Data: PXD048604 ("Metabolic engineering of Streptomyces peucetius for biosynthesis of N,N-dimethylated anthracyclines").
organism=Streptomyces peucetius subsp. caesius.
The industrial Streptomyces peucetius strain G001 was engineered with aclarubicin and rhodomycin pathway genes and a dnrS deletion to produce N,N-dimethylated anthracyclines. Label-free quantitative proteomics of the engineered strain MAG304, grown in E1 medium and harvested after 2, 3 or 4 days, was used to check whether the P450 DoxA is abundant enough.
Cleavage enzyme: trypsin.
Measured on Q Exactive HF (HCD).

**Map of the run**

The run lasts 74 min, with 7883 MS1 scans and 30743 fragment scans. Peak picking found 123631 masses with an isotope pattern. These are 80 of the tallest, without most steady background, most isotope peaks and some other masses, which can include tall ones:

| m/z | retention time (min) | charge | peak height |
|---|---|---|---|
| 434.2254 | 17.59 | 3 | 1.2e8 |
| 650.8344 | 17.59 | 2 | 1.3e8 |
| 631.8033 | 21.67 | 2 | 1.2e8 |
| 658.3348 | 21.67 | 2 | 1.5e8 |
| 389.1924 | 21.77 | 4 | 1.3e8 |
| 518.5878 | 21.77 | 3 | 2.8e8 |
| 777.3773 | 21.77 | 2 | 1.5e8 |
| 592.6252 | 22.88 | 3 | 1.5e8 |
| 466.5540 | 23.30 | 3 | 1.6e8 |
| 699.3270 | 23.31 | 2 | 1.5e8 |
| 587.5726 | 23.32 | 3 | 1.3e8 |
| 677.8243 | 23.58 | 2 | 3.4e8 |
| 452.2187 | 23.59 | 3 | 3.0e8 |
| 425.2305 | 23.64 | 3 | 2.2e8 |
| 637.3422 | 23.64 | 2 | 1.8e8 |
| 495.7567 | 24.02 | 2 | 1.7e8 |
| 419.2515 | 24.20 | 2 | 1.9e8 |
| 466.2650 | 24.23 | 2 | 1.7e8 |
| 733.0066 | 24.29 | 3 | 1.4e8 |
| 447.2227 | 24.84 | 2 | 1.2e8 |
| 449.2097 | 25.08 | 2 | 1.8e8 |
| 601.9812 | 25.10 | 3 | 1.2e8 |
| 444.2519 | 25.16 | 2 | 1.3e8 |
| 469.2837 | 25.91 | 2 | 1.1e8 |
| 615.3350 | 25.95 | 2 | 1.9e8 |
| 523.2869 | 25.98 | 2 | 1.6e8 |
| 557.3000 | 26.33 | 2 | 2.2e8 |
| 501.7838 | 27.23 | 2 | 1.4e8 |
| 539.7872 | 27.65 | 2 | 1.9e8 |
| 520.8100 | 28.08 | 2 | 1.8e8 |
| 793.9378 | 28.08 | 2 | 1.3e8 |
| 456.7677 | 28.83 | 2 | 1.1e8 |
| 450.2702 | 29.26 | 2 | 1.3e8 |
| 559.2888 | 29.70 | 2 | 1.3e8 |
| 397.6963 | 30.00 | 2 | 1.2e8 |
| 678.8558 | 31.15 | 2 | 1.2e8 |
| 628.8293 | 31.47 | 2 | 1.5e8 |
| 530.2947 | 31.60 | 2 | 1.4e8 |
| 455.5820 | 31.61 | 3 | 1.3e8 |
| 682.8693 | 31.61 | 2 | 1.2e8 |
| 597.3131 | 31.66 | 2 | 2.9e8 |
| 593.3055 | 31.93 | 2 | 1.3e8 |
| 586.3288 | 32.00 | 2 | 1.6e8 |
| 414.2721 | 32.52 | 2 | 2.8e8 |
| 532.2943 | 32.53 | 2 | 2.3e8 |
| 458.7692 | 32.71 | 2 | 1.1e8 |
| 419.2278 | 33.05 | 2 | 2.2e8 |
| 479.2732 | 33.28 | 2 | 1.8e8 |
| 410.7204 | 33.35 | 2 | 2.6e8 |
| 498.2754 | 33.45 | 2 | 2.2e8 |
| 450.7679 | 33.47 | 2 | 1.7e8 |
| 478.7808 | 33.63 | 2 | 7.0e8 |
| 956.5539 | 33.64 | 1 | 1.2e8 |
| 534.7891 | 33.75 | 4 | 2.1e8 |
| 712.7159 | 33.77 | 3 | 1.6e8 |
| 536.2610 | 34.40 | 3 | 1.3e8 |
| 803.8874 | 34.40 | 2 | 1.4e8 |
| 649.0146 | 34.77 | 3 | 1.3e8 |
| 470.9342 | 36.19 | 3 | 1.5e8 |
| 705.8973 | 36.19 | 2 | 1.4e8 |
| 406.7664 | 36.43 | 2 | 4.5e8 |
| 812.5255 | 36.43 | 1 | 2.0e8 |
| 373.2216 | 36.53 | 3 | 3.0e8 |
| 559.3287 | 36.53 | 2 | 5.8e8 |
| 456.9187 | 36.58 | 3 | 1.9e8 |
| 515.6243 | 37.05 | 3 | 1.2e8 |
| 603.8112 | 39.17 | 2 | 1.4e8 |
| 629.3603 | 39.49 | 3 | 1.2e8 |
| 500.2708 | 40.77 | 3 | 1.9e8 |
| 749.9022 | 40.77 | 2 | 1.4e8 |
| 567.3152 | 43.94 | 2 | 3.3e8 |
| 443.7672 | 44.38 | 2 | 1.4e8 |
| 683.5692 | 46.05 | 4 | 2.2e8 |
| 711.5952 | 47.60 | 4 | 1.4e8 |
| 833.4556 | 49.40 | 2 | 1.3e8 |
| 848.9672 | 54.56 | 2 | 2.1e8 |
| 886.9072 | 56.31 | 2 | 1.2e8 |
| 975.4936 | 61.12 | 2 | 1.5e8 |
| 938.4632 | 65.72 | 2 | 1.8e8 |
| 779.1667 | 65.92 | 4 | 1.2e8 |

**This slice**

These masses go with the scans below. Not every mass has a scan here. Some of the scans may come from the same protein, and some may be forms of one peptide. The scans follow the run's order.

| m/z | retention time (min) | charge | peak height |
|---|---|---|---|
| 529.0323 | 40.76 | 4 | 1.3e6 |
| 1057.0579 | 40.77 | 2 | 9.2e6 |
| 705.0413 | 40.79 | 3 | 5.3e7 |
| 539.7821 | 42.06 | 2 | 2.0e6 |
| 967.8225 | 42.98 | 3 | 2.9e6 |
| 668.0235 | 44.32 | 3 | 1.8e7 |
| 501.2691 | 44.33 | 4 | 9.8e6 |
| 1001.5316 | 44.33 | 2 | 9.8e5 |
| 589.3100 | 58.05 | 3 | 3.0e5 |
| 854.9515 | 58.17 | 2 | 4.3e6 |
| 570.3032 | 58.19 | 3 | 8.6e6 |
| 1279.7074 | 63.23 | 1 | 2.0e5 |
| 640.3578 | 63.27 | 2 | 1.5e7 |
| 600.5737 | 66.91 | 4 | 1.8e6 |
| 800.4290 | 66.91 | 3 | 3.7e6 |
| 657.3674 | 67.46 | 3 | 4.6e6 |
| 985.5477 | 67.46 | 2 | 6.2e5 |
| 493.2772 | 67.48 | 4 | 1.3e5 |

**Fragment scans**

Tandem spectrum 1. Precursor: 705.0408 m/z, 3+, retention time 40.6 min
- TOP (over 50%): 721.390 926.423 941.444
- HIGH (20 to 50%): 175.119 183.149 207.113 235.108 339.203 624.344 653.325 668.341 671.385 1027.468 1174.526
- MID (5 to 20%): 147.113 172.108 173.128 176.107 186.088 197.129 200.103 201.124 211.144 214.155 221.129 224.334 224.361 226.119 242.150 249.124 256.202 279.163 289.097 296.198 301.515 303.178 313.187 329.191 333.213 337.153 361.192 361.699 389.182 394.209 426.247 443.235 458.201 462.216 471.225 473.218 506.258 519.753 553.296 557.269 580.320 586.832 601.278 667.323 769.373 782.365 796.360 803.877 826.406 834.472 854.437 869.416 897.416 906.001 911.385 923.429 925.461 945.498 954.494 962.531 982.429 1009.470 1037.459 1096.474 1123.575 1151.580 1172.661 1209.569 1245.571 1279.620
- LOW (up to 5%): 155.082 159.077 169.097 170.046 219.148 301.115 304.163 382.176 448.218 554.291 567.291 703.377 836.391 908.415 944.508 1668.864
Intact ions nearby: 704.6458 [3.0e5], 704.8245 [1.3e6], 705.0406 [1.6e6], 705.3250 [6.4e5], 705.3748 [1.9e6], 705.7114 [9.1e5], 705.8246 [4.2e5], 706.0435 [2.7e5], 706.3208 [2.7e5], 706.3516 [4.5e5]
Explained peaks: y_1 (147.113), y_3 (333.213), y_5 (553.296), y_6 (624.344), y_7 (721.390), y_7 2+ (361.192), y_8 (834.472), y_9 (962.531), y_11 (1172.661), y_11 2+ (586.832), b_3 (329.191), b_4 (443.235), b_6 (668.341), b_8 (826.406), b_9 (941.444), b_9 2+ (471.225), b_10 2+ (519.753), b_11 (1151.580), b_12 (1279.620), y_6-NH3 2+ (304.163), y_7-H2O (703.377), y_9-H2O (944.508), y_9-NH3 (945.498), b_2-H2O (155.082), b_9-H2O (923.429), b_9-H2O 2+ (462.216), b_11-H2O 2+ (567.291), b_18-H2O 2+ (925.461), int(PAG) (226.119), int(PIQ) (339.203), int(PAGY) (389.182)
Best match: TARNPQTGDPIQIPAGYSVK
Probability: 0.99
Probable co-eluting peptide: YAFTGSEFTTER [z=2] - y_1 (175.119), b_2 (235.108), b_3 (382.176), y_4 (506.258), y_5 (653.325), y_6 (782.365), y_8 (926.423), y_9 (1027.468), y_11 (1245.571)

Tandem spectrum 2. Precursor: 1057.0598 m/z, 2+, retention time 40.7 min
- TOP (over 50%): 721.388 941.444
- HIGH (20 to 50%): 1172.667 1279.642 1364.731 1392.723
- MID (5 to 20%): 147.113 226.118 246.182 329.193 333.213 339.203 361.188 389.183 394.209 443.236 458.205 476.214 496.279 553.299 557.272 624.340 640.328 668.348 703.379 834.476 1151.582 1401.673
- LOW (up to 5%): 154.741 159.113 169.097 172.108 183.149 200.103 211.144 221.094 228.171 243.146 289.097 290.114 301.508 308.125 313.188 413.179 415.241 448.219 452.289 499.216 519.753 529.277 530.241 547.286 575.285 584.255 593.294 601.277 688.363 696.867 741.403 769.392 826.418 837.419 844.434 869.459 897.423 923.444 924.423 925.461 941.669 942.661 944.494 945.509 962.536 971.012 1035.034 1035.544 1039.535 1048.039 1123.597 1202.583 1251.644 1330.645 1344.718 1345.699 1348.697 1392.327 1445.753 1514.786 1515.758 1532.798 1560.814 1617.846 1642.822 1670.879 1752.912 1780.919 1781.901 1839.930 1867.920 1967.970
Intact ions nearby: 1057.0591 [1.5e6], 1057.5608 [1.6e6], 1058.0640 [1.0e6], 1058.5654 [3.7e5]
The same neutral mass as scan 1, at another charge and at about the same time. Shared peaks include scan 1's y_1, y_3, y_5, y_6, y_7, y_8, y_9 and y_11.
Explained peaks: y_1 (147.113), y_2 (246.182), y_3 (333.213), y_4 (496.279), y_5 (553.299), y_6 (624.340), y_7 (721.388), y_8 (834.476), y_9 (962.536), y_11 (1172.667), y_13 (1344.718), y_14 (1445.753), y_16 (1670.879), y_18 2+ (971.012), b_3 (329.193), b_4 (443.236), b_6 (668.348), b_7 (769.392), b_8 (826.418), b_9 (941.444), b_10 2+ (519.753), b_11 (1151.582), b_12 (1279.642), b_12 2+ (640.328), b_13 (1392.723), b_13 2+ (696.867), b_15 (1560.814), b_16 (1617.846), b_18 (1867.920), y_2-H2O (228.171), y_7-H2O (703.379), y_9-NH3 (945.509), b_9-NH3 (924.423), b_18-H2O 2+ (925.461), a_4 (415.241), a_7 (741.403), a_12 (1251.644), a_13 (1364.731), a_18 (1839.930), int(PA) (169.097), int(PI-CO) (183.149), int(PI) (211.144), int(GY) (221.094), int(PQ) (226.118), int(GYS-H2O) (290.114), int(GYS) (308.125), int(PIQ) (339.203), int(PAGY) (389.183), int(PIQI) (452.289), int(PAGYS) (476.214), int(PQTGD) (499.216), int(PAGYSV) (575.285)
Best match: TARNPQTGDPIQIPAGYSVK
Probability: 0.99

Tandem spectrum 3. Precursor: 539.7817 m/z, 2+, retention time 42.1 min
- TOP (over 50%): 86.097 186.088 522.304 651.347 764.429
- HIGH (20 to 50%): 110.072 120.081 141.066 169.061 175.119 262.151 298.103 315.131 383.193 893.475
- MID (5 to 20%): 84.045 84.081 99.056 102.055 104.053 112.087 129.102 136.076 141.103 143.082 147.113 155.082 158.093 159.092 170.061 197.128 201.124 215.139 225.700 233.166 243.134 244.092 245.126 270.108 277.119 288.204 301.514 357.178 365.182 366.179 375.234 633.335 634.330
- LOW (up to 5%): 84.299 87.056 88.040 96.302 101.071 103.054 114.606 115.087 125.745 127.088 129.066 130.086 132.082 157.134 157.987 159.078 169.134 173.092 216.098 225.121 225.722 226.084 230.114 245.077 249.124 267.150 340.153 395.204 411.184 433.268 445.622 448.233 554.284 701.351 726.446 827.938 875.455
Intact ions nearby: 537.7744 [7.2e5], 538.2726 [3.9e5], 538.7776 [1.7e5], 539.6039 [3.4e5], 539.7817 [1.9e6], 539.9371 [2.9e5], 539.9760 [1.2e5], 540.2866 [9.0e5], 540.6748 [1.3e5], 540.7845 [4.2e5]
Explained peaks: y_1 (175.119), y_2 (262.151), y_3 (375.234), y_4 (522.304), y_5 (651.347), y_6 (764.429), y_7 (893.475), b_2 (186.088), b_3 (315.131), y_2-NH3 (245.126), y_5-H2O (633.335), y_7-H2O (875.455), b_2-NH3 (169.061), b_3-NH3 (298.103), b_4-NH3 (411.184), a_2 (158.093), int(IS) (201.124), int(EL-CO) (215.139), int(NE-CO) (216.098), int(NE-H2O) (226.084), int(EL) (243.134), int(NE) (244.092), int(EF-CO) (249.124), int(EF) (277.119), int(NEL) (357.178), Imm-E-H2O (84.045), Imm-L/I (86.097), Imm-N (87.056), Imm-E (102.055), Imm-R-NH3 (112.087), Imm-F (120.081)
Best match: ANELEFISR
Probability: 0.99

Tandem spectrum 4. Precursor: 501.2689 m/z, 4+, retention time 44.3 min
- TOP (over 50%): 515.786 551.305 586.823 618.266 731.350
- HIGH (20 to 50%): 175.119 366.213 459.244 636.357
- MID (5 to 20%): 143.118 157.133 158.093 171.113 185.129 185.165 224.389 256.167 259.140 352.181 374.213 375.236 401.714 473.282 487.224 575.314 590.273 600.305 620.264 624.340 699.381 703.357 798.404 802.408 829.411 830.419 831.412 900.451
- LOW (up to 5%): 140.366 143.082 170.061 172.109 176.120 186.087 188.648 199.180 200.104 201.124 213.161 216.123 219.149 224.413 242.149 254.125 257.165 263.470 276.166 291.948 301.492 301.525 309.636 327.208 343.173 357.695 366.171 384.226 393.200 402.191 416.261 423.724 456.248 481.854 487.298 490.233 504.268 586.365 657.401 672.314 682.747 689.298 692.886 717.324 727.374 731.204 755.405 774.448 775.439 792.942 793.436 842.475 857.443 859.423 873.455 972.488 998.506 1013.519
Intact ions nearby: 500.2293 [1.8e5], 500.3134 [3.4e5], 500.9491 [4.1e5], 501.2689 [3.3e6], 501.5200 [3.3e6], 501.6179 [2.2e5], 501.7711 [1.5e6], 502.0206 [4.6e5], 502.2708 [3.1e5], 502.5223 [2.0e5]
Explained peaks: y_1 (175.119), y_2 (276.166), y_3 (375.236), y_5 (575.314), y_6 2+ (366.213), y_7 2+ (423.724), y_8 2+ (459.244), y_9 2+ (515.786), y_10 2+ (551.305), y_11 2+ (586.823), y_12 2+ (636.357), y_17 3+ (624.340), b_3 (402.191), b_5 (618.266), b_5 2+ (309.636), b_6 (731.350), b_7 (830.419), b_9 (972.488), y_1-NH3 (158.093), y_2-NH3 (259.140), y_6-NH3 2+ (357.695), y_7-NH3 (829.411), y_8-NH3 (900.451), a_5 (590.273), a_6 (703.357), int(AA) (143.082), int(VA-CO) (143.118), int(AL-CO) (157.133), int(VA) (171.113), int(AL) (185.129), int(LV-CO) (185.165), int(VT) (201.124), int(LV) (213.161), int(VAA) (242.149), int(AAL) (256.167), int(ADR) (343.173), int(NRSE) (487.224), y_1 isotope (176.120)
Best match: MNRSELVAALADRAEVTR
Probability: 0.99

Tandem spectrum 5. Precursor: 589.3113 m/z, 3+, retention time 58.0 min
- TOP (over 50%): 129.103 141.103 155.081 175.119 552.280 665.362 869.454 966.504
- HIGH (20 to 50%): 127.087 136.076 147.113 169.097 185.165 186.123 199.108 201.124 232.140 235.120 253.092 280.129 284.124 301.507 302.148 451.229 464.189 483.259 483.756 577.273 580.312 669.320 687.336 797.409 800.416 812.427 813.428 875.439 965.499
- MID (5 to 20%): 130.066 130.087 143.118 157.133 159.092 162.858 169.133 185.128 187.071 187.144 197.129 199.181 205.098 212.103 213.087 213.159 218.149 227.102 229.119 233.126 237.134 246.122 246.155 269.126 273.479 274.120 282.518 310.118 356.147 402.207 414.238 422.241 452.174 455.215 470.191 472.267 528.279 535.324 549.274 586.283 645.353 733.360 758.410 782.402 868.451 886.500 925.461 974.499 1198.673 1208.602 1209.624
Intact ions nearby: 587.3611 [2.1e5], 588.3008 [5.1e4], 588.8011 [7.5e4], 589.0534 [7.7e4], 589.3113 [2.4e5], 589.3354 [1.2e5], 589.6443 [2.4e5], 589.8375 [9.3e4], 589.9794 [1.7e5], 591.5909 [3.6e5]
Explained peaks: y_1 (175.119), y_3 (451.229), y_4 (552.280), y_5 (665.362), y_6 (812.427), y_7 (869.454), y_8 (966.504), y_8 2+ (483.756), b_5 (586.283), b_6 (687.336), b_7 (800.416), b_4-NH3 (470.191), b_6-H2O (669.320), b_7-H2O (782.402), int(PGF) (302.148), int(EK(+57.02)V) (414.238)
Best match: GDEK(+57.02)VTIPGFLTFER
Probability: 0.30
Alternatives: (+57.02)-GDEKVTIPGFLTFER (0.30); GDE(+57.02)KVTIPGFLTFER (0.05); GD(+57.02)EKVTIPGFLTFER (0.05); something else (0.30)
The doubt is over which residue is modified.

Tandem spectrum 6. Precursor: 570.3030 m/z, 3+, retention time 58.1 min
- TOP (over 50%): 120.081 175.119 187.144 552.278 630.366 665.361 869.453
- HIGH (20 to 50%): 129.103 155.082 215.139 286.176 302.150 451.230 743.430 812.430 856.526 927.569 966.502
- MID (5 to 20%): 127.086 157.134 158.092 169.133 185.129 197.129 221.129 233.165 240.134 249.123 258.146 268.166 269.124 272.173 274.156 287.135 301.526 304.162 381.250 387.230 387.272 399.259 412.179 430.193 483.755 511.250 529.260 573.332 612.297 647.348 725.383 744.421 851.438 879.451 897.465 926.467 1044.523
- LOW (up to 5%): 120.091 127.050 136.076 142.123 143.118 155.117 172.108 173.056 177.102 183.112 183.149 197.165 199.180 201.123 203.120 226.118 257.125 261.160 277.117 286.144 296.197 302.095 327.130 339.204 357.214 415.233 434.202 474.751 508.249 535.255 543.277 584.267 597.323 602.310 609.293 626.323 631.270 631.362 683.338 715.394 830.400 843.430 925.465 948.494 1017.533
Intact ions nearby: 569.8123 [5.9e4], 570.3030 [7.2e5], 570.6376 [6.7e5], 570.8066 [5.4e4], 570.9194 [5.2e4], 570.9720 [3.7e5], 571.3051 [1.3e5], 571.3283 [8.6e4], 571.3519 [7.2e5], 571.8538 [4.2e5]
Explained peaks: y_1 (175.119), y_2 (304.162), y_3 (451.230), y_3 2+ (226.118), y_4 (552.278), y_5 (665.361), y_6 (812.430), y_7 (869.453), y_8 (966.502), y_8 2+ (483.755), b_2 (173.056), b_3 (302.095), b_4 (430.193), b_5 (529.260), b_9 (897.465), b_10 (1044.523), y_1-NH3 (158.092), y_2-NH3 (287.135), y_3-NH3 (434.202), y_4-NH3 (535.255), y_5-H2O (647.348), y_7-H2O (851.438), y_8-H2O (948.494), y_8-H2O 2+ (474.751), b_4-H2O (412.179), b_5-H2O (511.250), b_6-H2O (612.297), b_7-H2O (725.383), b_9-H2O (879.451), int(PG-CO) (127.086), int(PG) (155.082), int(VT-H2O) (183.112), int(TI-CO) (187.144), int(TI-H2O) (197.129), int(VT) (201.123), int(TI) (215.139), int(TF-CO) (221.129), int(FL-CO) (233.165), int(EK-H2O) (240.134), int(TF) (249.123), int(EK) (258.146), int(FL) (261.160), int(IPG) (268.166), int(FE) (277.117), int(PGF) (302.150), int(EKV-H2O) (339.204), int(EKV) (357.214), int(IPGF) (415.233), Imm-F (120.081)
Best match: GDEKVTIPGFLTFER
Probability: 0.99

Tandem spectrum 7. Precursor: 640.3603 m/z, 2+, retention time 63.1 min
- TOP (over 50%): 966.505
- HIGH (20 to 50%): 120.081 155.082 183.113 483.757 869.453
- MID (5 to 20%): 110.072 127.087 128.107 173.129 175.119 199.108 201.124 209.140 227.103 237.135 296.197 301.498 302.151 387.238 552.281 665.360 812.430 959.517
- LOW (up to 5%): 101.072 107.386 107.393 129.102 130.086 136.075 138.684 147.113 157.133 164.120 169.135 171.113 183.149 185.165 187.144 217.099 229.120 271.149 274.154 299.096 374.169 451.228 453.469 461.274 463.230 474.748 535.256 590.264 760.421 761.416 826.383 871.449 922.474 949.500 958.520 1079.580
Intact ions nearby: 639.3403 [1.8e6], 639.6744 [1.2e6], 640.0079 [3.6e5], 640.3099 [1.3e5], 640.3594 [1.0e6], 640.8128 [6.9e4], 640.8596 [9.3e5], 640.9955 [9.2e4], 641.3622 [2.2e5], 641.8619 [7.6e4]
Compared with scan 6, the neutral mass is about 429.18 Da lighter. Recurring here: that scan's y_1, y_3, y_4, y_5, y_6, y_7, y_8 and y_8 2+.
Explained peaks: y_1 (175.119), y_3 (451.228), y_4 (552.281), y_5 (665.360), y_6 (812.430), y_7 (869.453), y_8 (966.505), y_8 2+ (483.757), y_9 (1079.580), b_2 (201.124), y_4-NH3 (535.256), y_8-H2O 2+ (474.748), b_2-H2O (183.113), b_3-H2O (296.197), a_2 (173.129), int(PG-CO) (127.087), int(PG) (155.082), int(PGF) (302.151), Imm-F (120.081)
Best match: VTIPGFLTFER
Probability: 0.99
Probable co-eluting peptide: HVPEFFSLPTAIDNSLK [z=3] - y_1 (147.113), b_2 (237.135), y_4 (461.274), b_4 (463.230), y_7 (760.421), y_9 (958.520)

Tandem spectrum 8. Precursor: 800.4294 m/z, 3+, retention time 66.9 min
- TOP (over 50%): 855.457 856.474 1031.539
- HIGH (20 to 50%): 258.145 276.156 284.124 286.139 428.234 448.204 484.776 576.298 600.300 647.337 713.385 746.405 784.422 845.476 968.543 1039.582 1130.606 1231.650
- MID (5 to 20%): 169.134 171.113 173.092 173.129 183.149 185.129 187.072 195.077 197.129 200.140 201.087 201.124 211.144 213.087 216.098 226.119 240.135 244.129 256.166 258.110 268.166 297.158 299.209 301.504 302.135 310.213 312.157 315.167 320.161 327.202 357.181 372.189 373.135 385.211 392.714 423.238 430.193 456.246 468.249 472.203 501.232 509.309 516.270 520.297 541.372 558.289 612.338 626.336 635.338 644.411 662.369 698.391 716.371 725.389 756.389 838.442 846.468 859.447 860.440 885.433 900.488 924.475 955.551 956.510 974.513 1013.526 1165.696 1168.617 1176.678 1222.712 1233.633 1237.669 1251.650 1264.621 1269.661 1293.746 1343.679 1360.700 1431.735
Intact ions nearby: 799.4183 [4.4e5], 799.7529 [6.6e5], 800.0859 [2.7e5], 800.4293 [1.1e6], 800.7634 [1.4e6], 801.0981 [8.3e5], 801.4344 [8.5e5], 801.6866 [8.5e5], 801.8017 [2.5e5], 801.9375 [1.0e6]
Explained peaks: y_2 (276.156), y_4 (448.204), y_5 (576.298), y_6 (647.337), y_7 (746.405), y_8 (845.476), y_8 2+ (423.238), y_9 (974.513), y_10 (1031.539), y_10 2+ (516.270), y_11 (1130.606), y_12 (1231.650), y_13 (1360.700), y_14 (1431.735), y_14 2+ (716.371), y_18 2+ (900.488), b_2 (244.129), b_3 (315.167), b_4 (430.193), b_5 (501.232), b_6 (600.300), b_7 (713.385), b_8 (784.422), b_8 2+ (392.714), b_9 (855.457), b_9 2+ (428.234), b_10 (968.543), b_10 2+ (484.776), b_11 (1039.582), b_11 2+ (520.297), b_12 (1168.617), b_13 (1269.661), b_13 2+ (635.338), y_2-H2O (258.145), y_5-H2O (558.289), y_9-H2O (956.510), y_10-H2O (1013.526), y_13-NH3 (1343.679), b_2-H2O (226.119), b_3-H2O (297.158), b_9-NH3 (838.442), b_13-H2O (1251.650), b_13-H2O 2+ (626.336), int(AV) (171.113), int(AE-CO) (173.092), int(TV-CO) (173.129), int(LA) (185.129), int(DA) (187.072), int(AK) (200.140), int(AE) (201.087), int(TV) (201.124), int(LAA) (256.166), int(ADA) (258.110), int(AET-H2O) (284.124), int(DAV) (286.139), int(VAK) (299.209), int(AET) (302.135), int(AALA) (327.202), int(AKGD) (372.189), int(DADA) (373.135), int(ALAE) (385.211)
Best match: KDADAVLAALAETVGEVVAKGDEK
Probability: 0.99

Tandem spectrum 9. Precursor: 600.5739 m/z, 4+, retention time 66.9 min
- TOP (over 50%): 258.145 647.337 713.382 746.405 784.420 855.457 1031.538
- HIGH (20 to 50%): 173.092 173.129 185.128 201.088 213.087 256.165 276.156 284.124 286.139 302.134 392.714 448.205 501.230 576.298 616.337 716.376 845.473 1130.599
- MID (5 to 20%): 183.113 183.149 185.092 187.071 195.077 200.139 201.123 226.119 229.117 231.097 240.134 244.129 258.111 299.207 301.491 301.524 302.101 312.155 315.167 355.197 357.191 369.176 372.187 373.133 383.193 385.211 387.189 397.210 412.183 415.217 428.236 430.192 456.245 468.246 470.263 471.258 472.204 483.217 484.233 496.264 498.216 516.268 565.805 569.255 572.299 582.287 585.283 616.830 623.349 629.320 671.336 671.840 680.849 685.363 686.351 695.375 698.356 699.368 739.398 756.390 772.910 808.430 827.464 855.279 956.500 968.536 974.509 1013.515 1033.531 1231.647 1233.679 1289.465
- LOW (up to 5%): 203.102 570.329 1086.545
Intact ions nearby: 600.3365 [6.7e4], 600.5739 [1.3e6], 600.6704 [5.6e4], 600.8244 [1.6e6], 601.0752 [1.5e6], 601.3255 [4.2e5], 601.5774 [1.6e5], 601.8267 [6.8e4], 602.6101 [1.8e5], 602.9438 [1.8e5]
Same neutral mass as scan 8, in a different charge state and at about the same time. Shared peaks include scan 8's y_7, y_8, y_9, y_10, y_10 2+, y_11, y_12 and y_14 2+.
Explained peaks: y_2 (276.156), y_4 (448.205), y_5 (576.298), y_6 (647.337), y_7 (746.405), y_8 (845.473), y_9 (974.509), y_10 (1031.538), y_10 2+ (516.268), y_11 (1130.599), y_11 2+ (565.805), y_12 (1231.647), y_12 2+ (616.337), y_13 2+ (680.849), y_14 2+ (716.376), y_15 2+ (772.910), y_16 2+ (808.430), b_2 (244.129), b_3 (315.167), b_4 (430.192), b_5 (501.230), b_7 (713.382), b_7 2+ (357.191), b_8 (784.420), b_8 2+ (392.714), b_9 (855.457), b_9 2+ (428.236), b_10 (968.536), y_2-H2O (258.145), y_6-H2O (629.320), y_8-H2O (827.464), y_9-H2O (956.500), y_10-H2O (1013.515), y_13-H2O 2+ (671.840), b_2-H2O (226.119), b_4-H2O (412.183), b_5-H2O (483.217), b_6-H2O (582.287), b_7-H2O (695.375), int(AE-CO) (173.092), int(TV-CO) (173.129), int(TV-H2O) (183.113), int(LA) (185.128), int(DA) (187.071), int(AK) (200.139), int(AE) (201.088), int(TV) (201.123), int(ET-CO) (203.102), int(ET-H2O) (213.087), int(EV) (229.117), int(ET) (231.097), int(LAA) (256.165), int(AET-H2O) (284.124), int(DAV) (286.139), int(VAK) (299.207), int(DAD) (302.101), int(AET) (302.134), int(AKGD) (372.187), int(DADA) (373.133), int(ALAE) (385.211), int(ETVG) (387.189), int(LAET) (415.217)
Best match: KDADAVLAALAETVGEVVAKGDEK
Probability: 0.99

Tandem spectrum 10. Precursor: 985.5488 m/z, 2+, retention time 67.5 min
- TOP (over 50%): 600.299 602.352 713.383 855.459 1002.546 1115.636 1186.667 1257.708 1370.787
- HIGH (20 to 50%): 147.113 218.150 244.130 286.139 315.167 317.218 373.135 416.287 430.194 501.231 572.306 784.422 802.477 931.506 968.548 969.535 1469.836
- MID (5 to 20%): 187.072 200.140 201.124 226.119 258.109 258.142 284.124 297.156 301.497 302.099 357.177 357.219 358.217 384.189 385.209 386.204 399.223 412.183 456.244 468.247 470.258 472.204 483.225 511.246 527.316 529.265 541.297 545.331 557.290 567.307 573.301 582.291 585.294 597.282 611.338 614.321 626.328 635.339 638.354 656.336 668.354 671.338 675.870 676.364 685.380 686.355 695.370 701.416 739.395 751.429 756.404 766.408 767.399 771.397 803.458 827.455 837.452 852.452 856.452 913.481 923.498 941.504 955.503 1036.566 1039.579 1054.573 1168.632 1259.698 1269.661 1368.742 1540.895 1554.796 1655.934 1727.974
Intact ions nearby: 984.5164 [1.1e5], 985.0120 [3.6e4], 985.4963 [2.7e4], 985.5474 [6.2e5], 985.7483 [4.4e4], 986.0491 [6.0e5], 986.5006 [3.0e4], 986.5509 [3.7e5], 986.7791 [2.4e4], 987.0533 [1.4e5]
Compared with scan 8, the neutral mass is about 429.18 Da lighter. Shared peaks include scan 8's b_7, b_8, b_9, b_10, b_11, b_12, b_13 and b_13 2+. Moved by the same mass: scan 8's y_5 to 147.113 (y_1 here), y_6 to 218.150 (y_2 here), y_7 to 317.218 (y_3 here), y_8 to 416.287 (y_4 here), y_9 to 545.331 (y_5 here).
Explained peaks: y_1 (147.113), y_2 (218.150), y_3 (317.218), y_4 (416.287), y_5 (545.331), y_6 (602.352), y_7 (701.416), y_8 (802.477), y_9 (931.506), y_10 (1002.546), y_11 (1115.636), y_12 (1186.667), y_13 (1257.708), y_14 (1370.787), y_16 (1540.895), y_17 (1655.934), b_2 (244.130), b_3 (315.167), b_4 (430.194), b_5 (501.231), b_6 (600.299), b_7 (713.383), b_8 (784.422), b_9 (855.459), b_10 (968.548), b_11 (1039.579), b_12 (1168.632), b_13 (1269.661), b_13 2+ (635.339), b_14 (1368.742), b_16 (1554.796), y_2-H2O (200.140), y_2-NH3 (201.124), y_5-H2O (527.316), b_2-H2O (226.119), b_3-H2O (297.156), b_4-H2O (412.183), b_5-H2O (483.225), b_6-H2O (582.291), b_7-H2O (695.370), b_8-H2O (766.408), b_8-NH3 (767.399), b_9-H2O (837.452), b_13-H2O 2+ (626.328), b_14-H2O 2+ (675.870), b_14-NH3 2+ (676.364), a_6 (572.306), int(DA) (187.072), int(ADA) (258.109), int(DAV) (286.139), int(DAD) (302.099), int(ADAV) (357.177), int(DADA) (373.135), int(ALAE) (385.209), int(DAVL) (399.223)
Best match: KDADAVLAALAETVGEVVAK
Probability: 0.99

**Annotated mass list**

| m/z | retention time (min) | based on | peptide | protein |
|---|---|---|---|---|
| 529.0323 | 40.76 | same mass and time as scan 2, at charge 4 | TARNPQTGDPIQIPAGYSVK | HU family DNA-binding protein (A0ABY6I5X0) |
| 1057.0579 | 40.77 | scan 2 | TARNPQTGDPIQIPAGYSVK | HU family DNA-binding protein (A0ABY6I5X0) |
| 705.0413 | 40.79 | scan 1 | TARNPQTGDPIQIPAGYSVK | HU family DNA-binding protein (A0ABY6I5X0) |
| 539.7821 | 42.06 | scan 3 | ANELEFISR | - |
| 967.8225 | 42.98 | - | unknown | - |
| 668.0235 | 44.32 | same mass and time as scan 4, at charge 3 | MNRSELVAALADRAEVTR | HU family DNA-binding protein (A0ABY6I5X0) |
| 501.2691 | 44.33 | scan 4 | MNRSELVAALADRAEVTR | HU family DNA-binding protein (A0ABY6I5X0) |
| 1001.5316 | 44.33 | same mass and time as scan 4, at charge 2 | MNRSELVAALADRAEVTR | HU family DNA-binding protein (A0ABY6I5X0) |
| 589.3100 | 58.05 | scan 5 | GDEK(+57.02)VTIPGFLTFER (only a guess) | HU family DNA-binding protein (A0ABY6I5X0), if the peptide is right |
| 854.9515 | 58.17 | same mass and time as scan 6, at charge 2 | GDEKVTIPGFLTFER | HU family DNA-binding protein (A0ABY6I5X0) |
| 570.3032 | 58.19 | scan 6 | GDEKVTIPGFLTFER | HU family DNA-binding protein (A0ABY6I5X0) |
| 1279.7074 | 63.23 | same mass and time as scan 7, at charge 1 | VTIPGFLTFER | HU family DNA-binding protein (A0ABY6I5X0) |
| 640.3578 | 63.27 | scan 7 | VTIPGFLTFER | HU family DNA-binding protein (A0ABY6I5X0) |
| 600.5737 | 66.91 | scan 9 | KDADAVLAALAETVGEVVAKGDEK | HU family DNA-binding protein (A0ABY6I5X0) |
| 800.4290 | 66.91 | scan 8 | KDADAVLAALAETVGEVVAKGDEK | HU family DNA-binding protein (A0ABY6I5X0) |
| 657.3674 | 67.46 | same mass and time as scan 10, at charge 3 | KDADAVLAALAETVGEVVAK | HU family DNA-binding protein (A0ABY6I5X0) |
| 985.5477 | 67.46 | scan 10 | KDADAVLAALAETVGEVVAK | HU family DNA-binding protein (A0ABY6I5X0) |
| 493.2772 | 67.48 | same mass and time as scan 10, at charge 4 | KDADAVLAALAETVGEVVAK | HU family DNA-binding protein (A0ABY6I5X0) |

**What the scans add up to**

- Scans 1, 2, 4, 6, 7, 8, 9 and 10: 6 peptides of HU family DNA-binding protein (OGH68_13450, A0ABY6I5X0). These scans cover residues 1-53 and 60-79 of its 93 residues. Scan 5 may belong here too.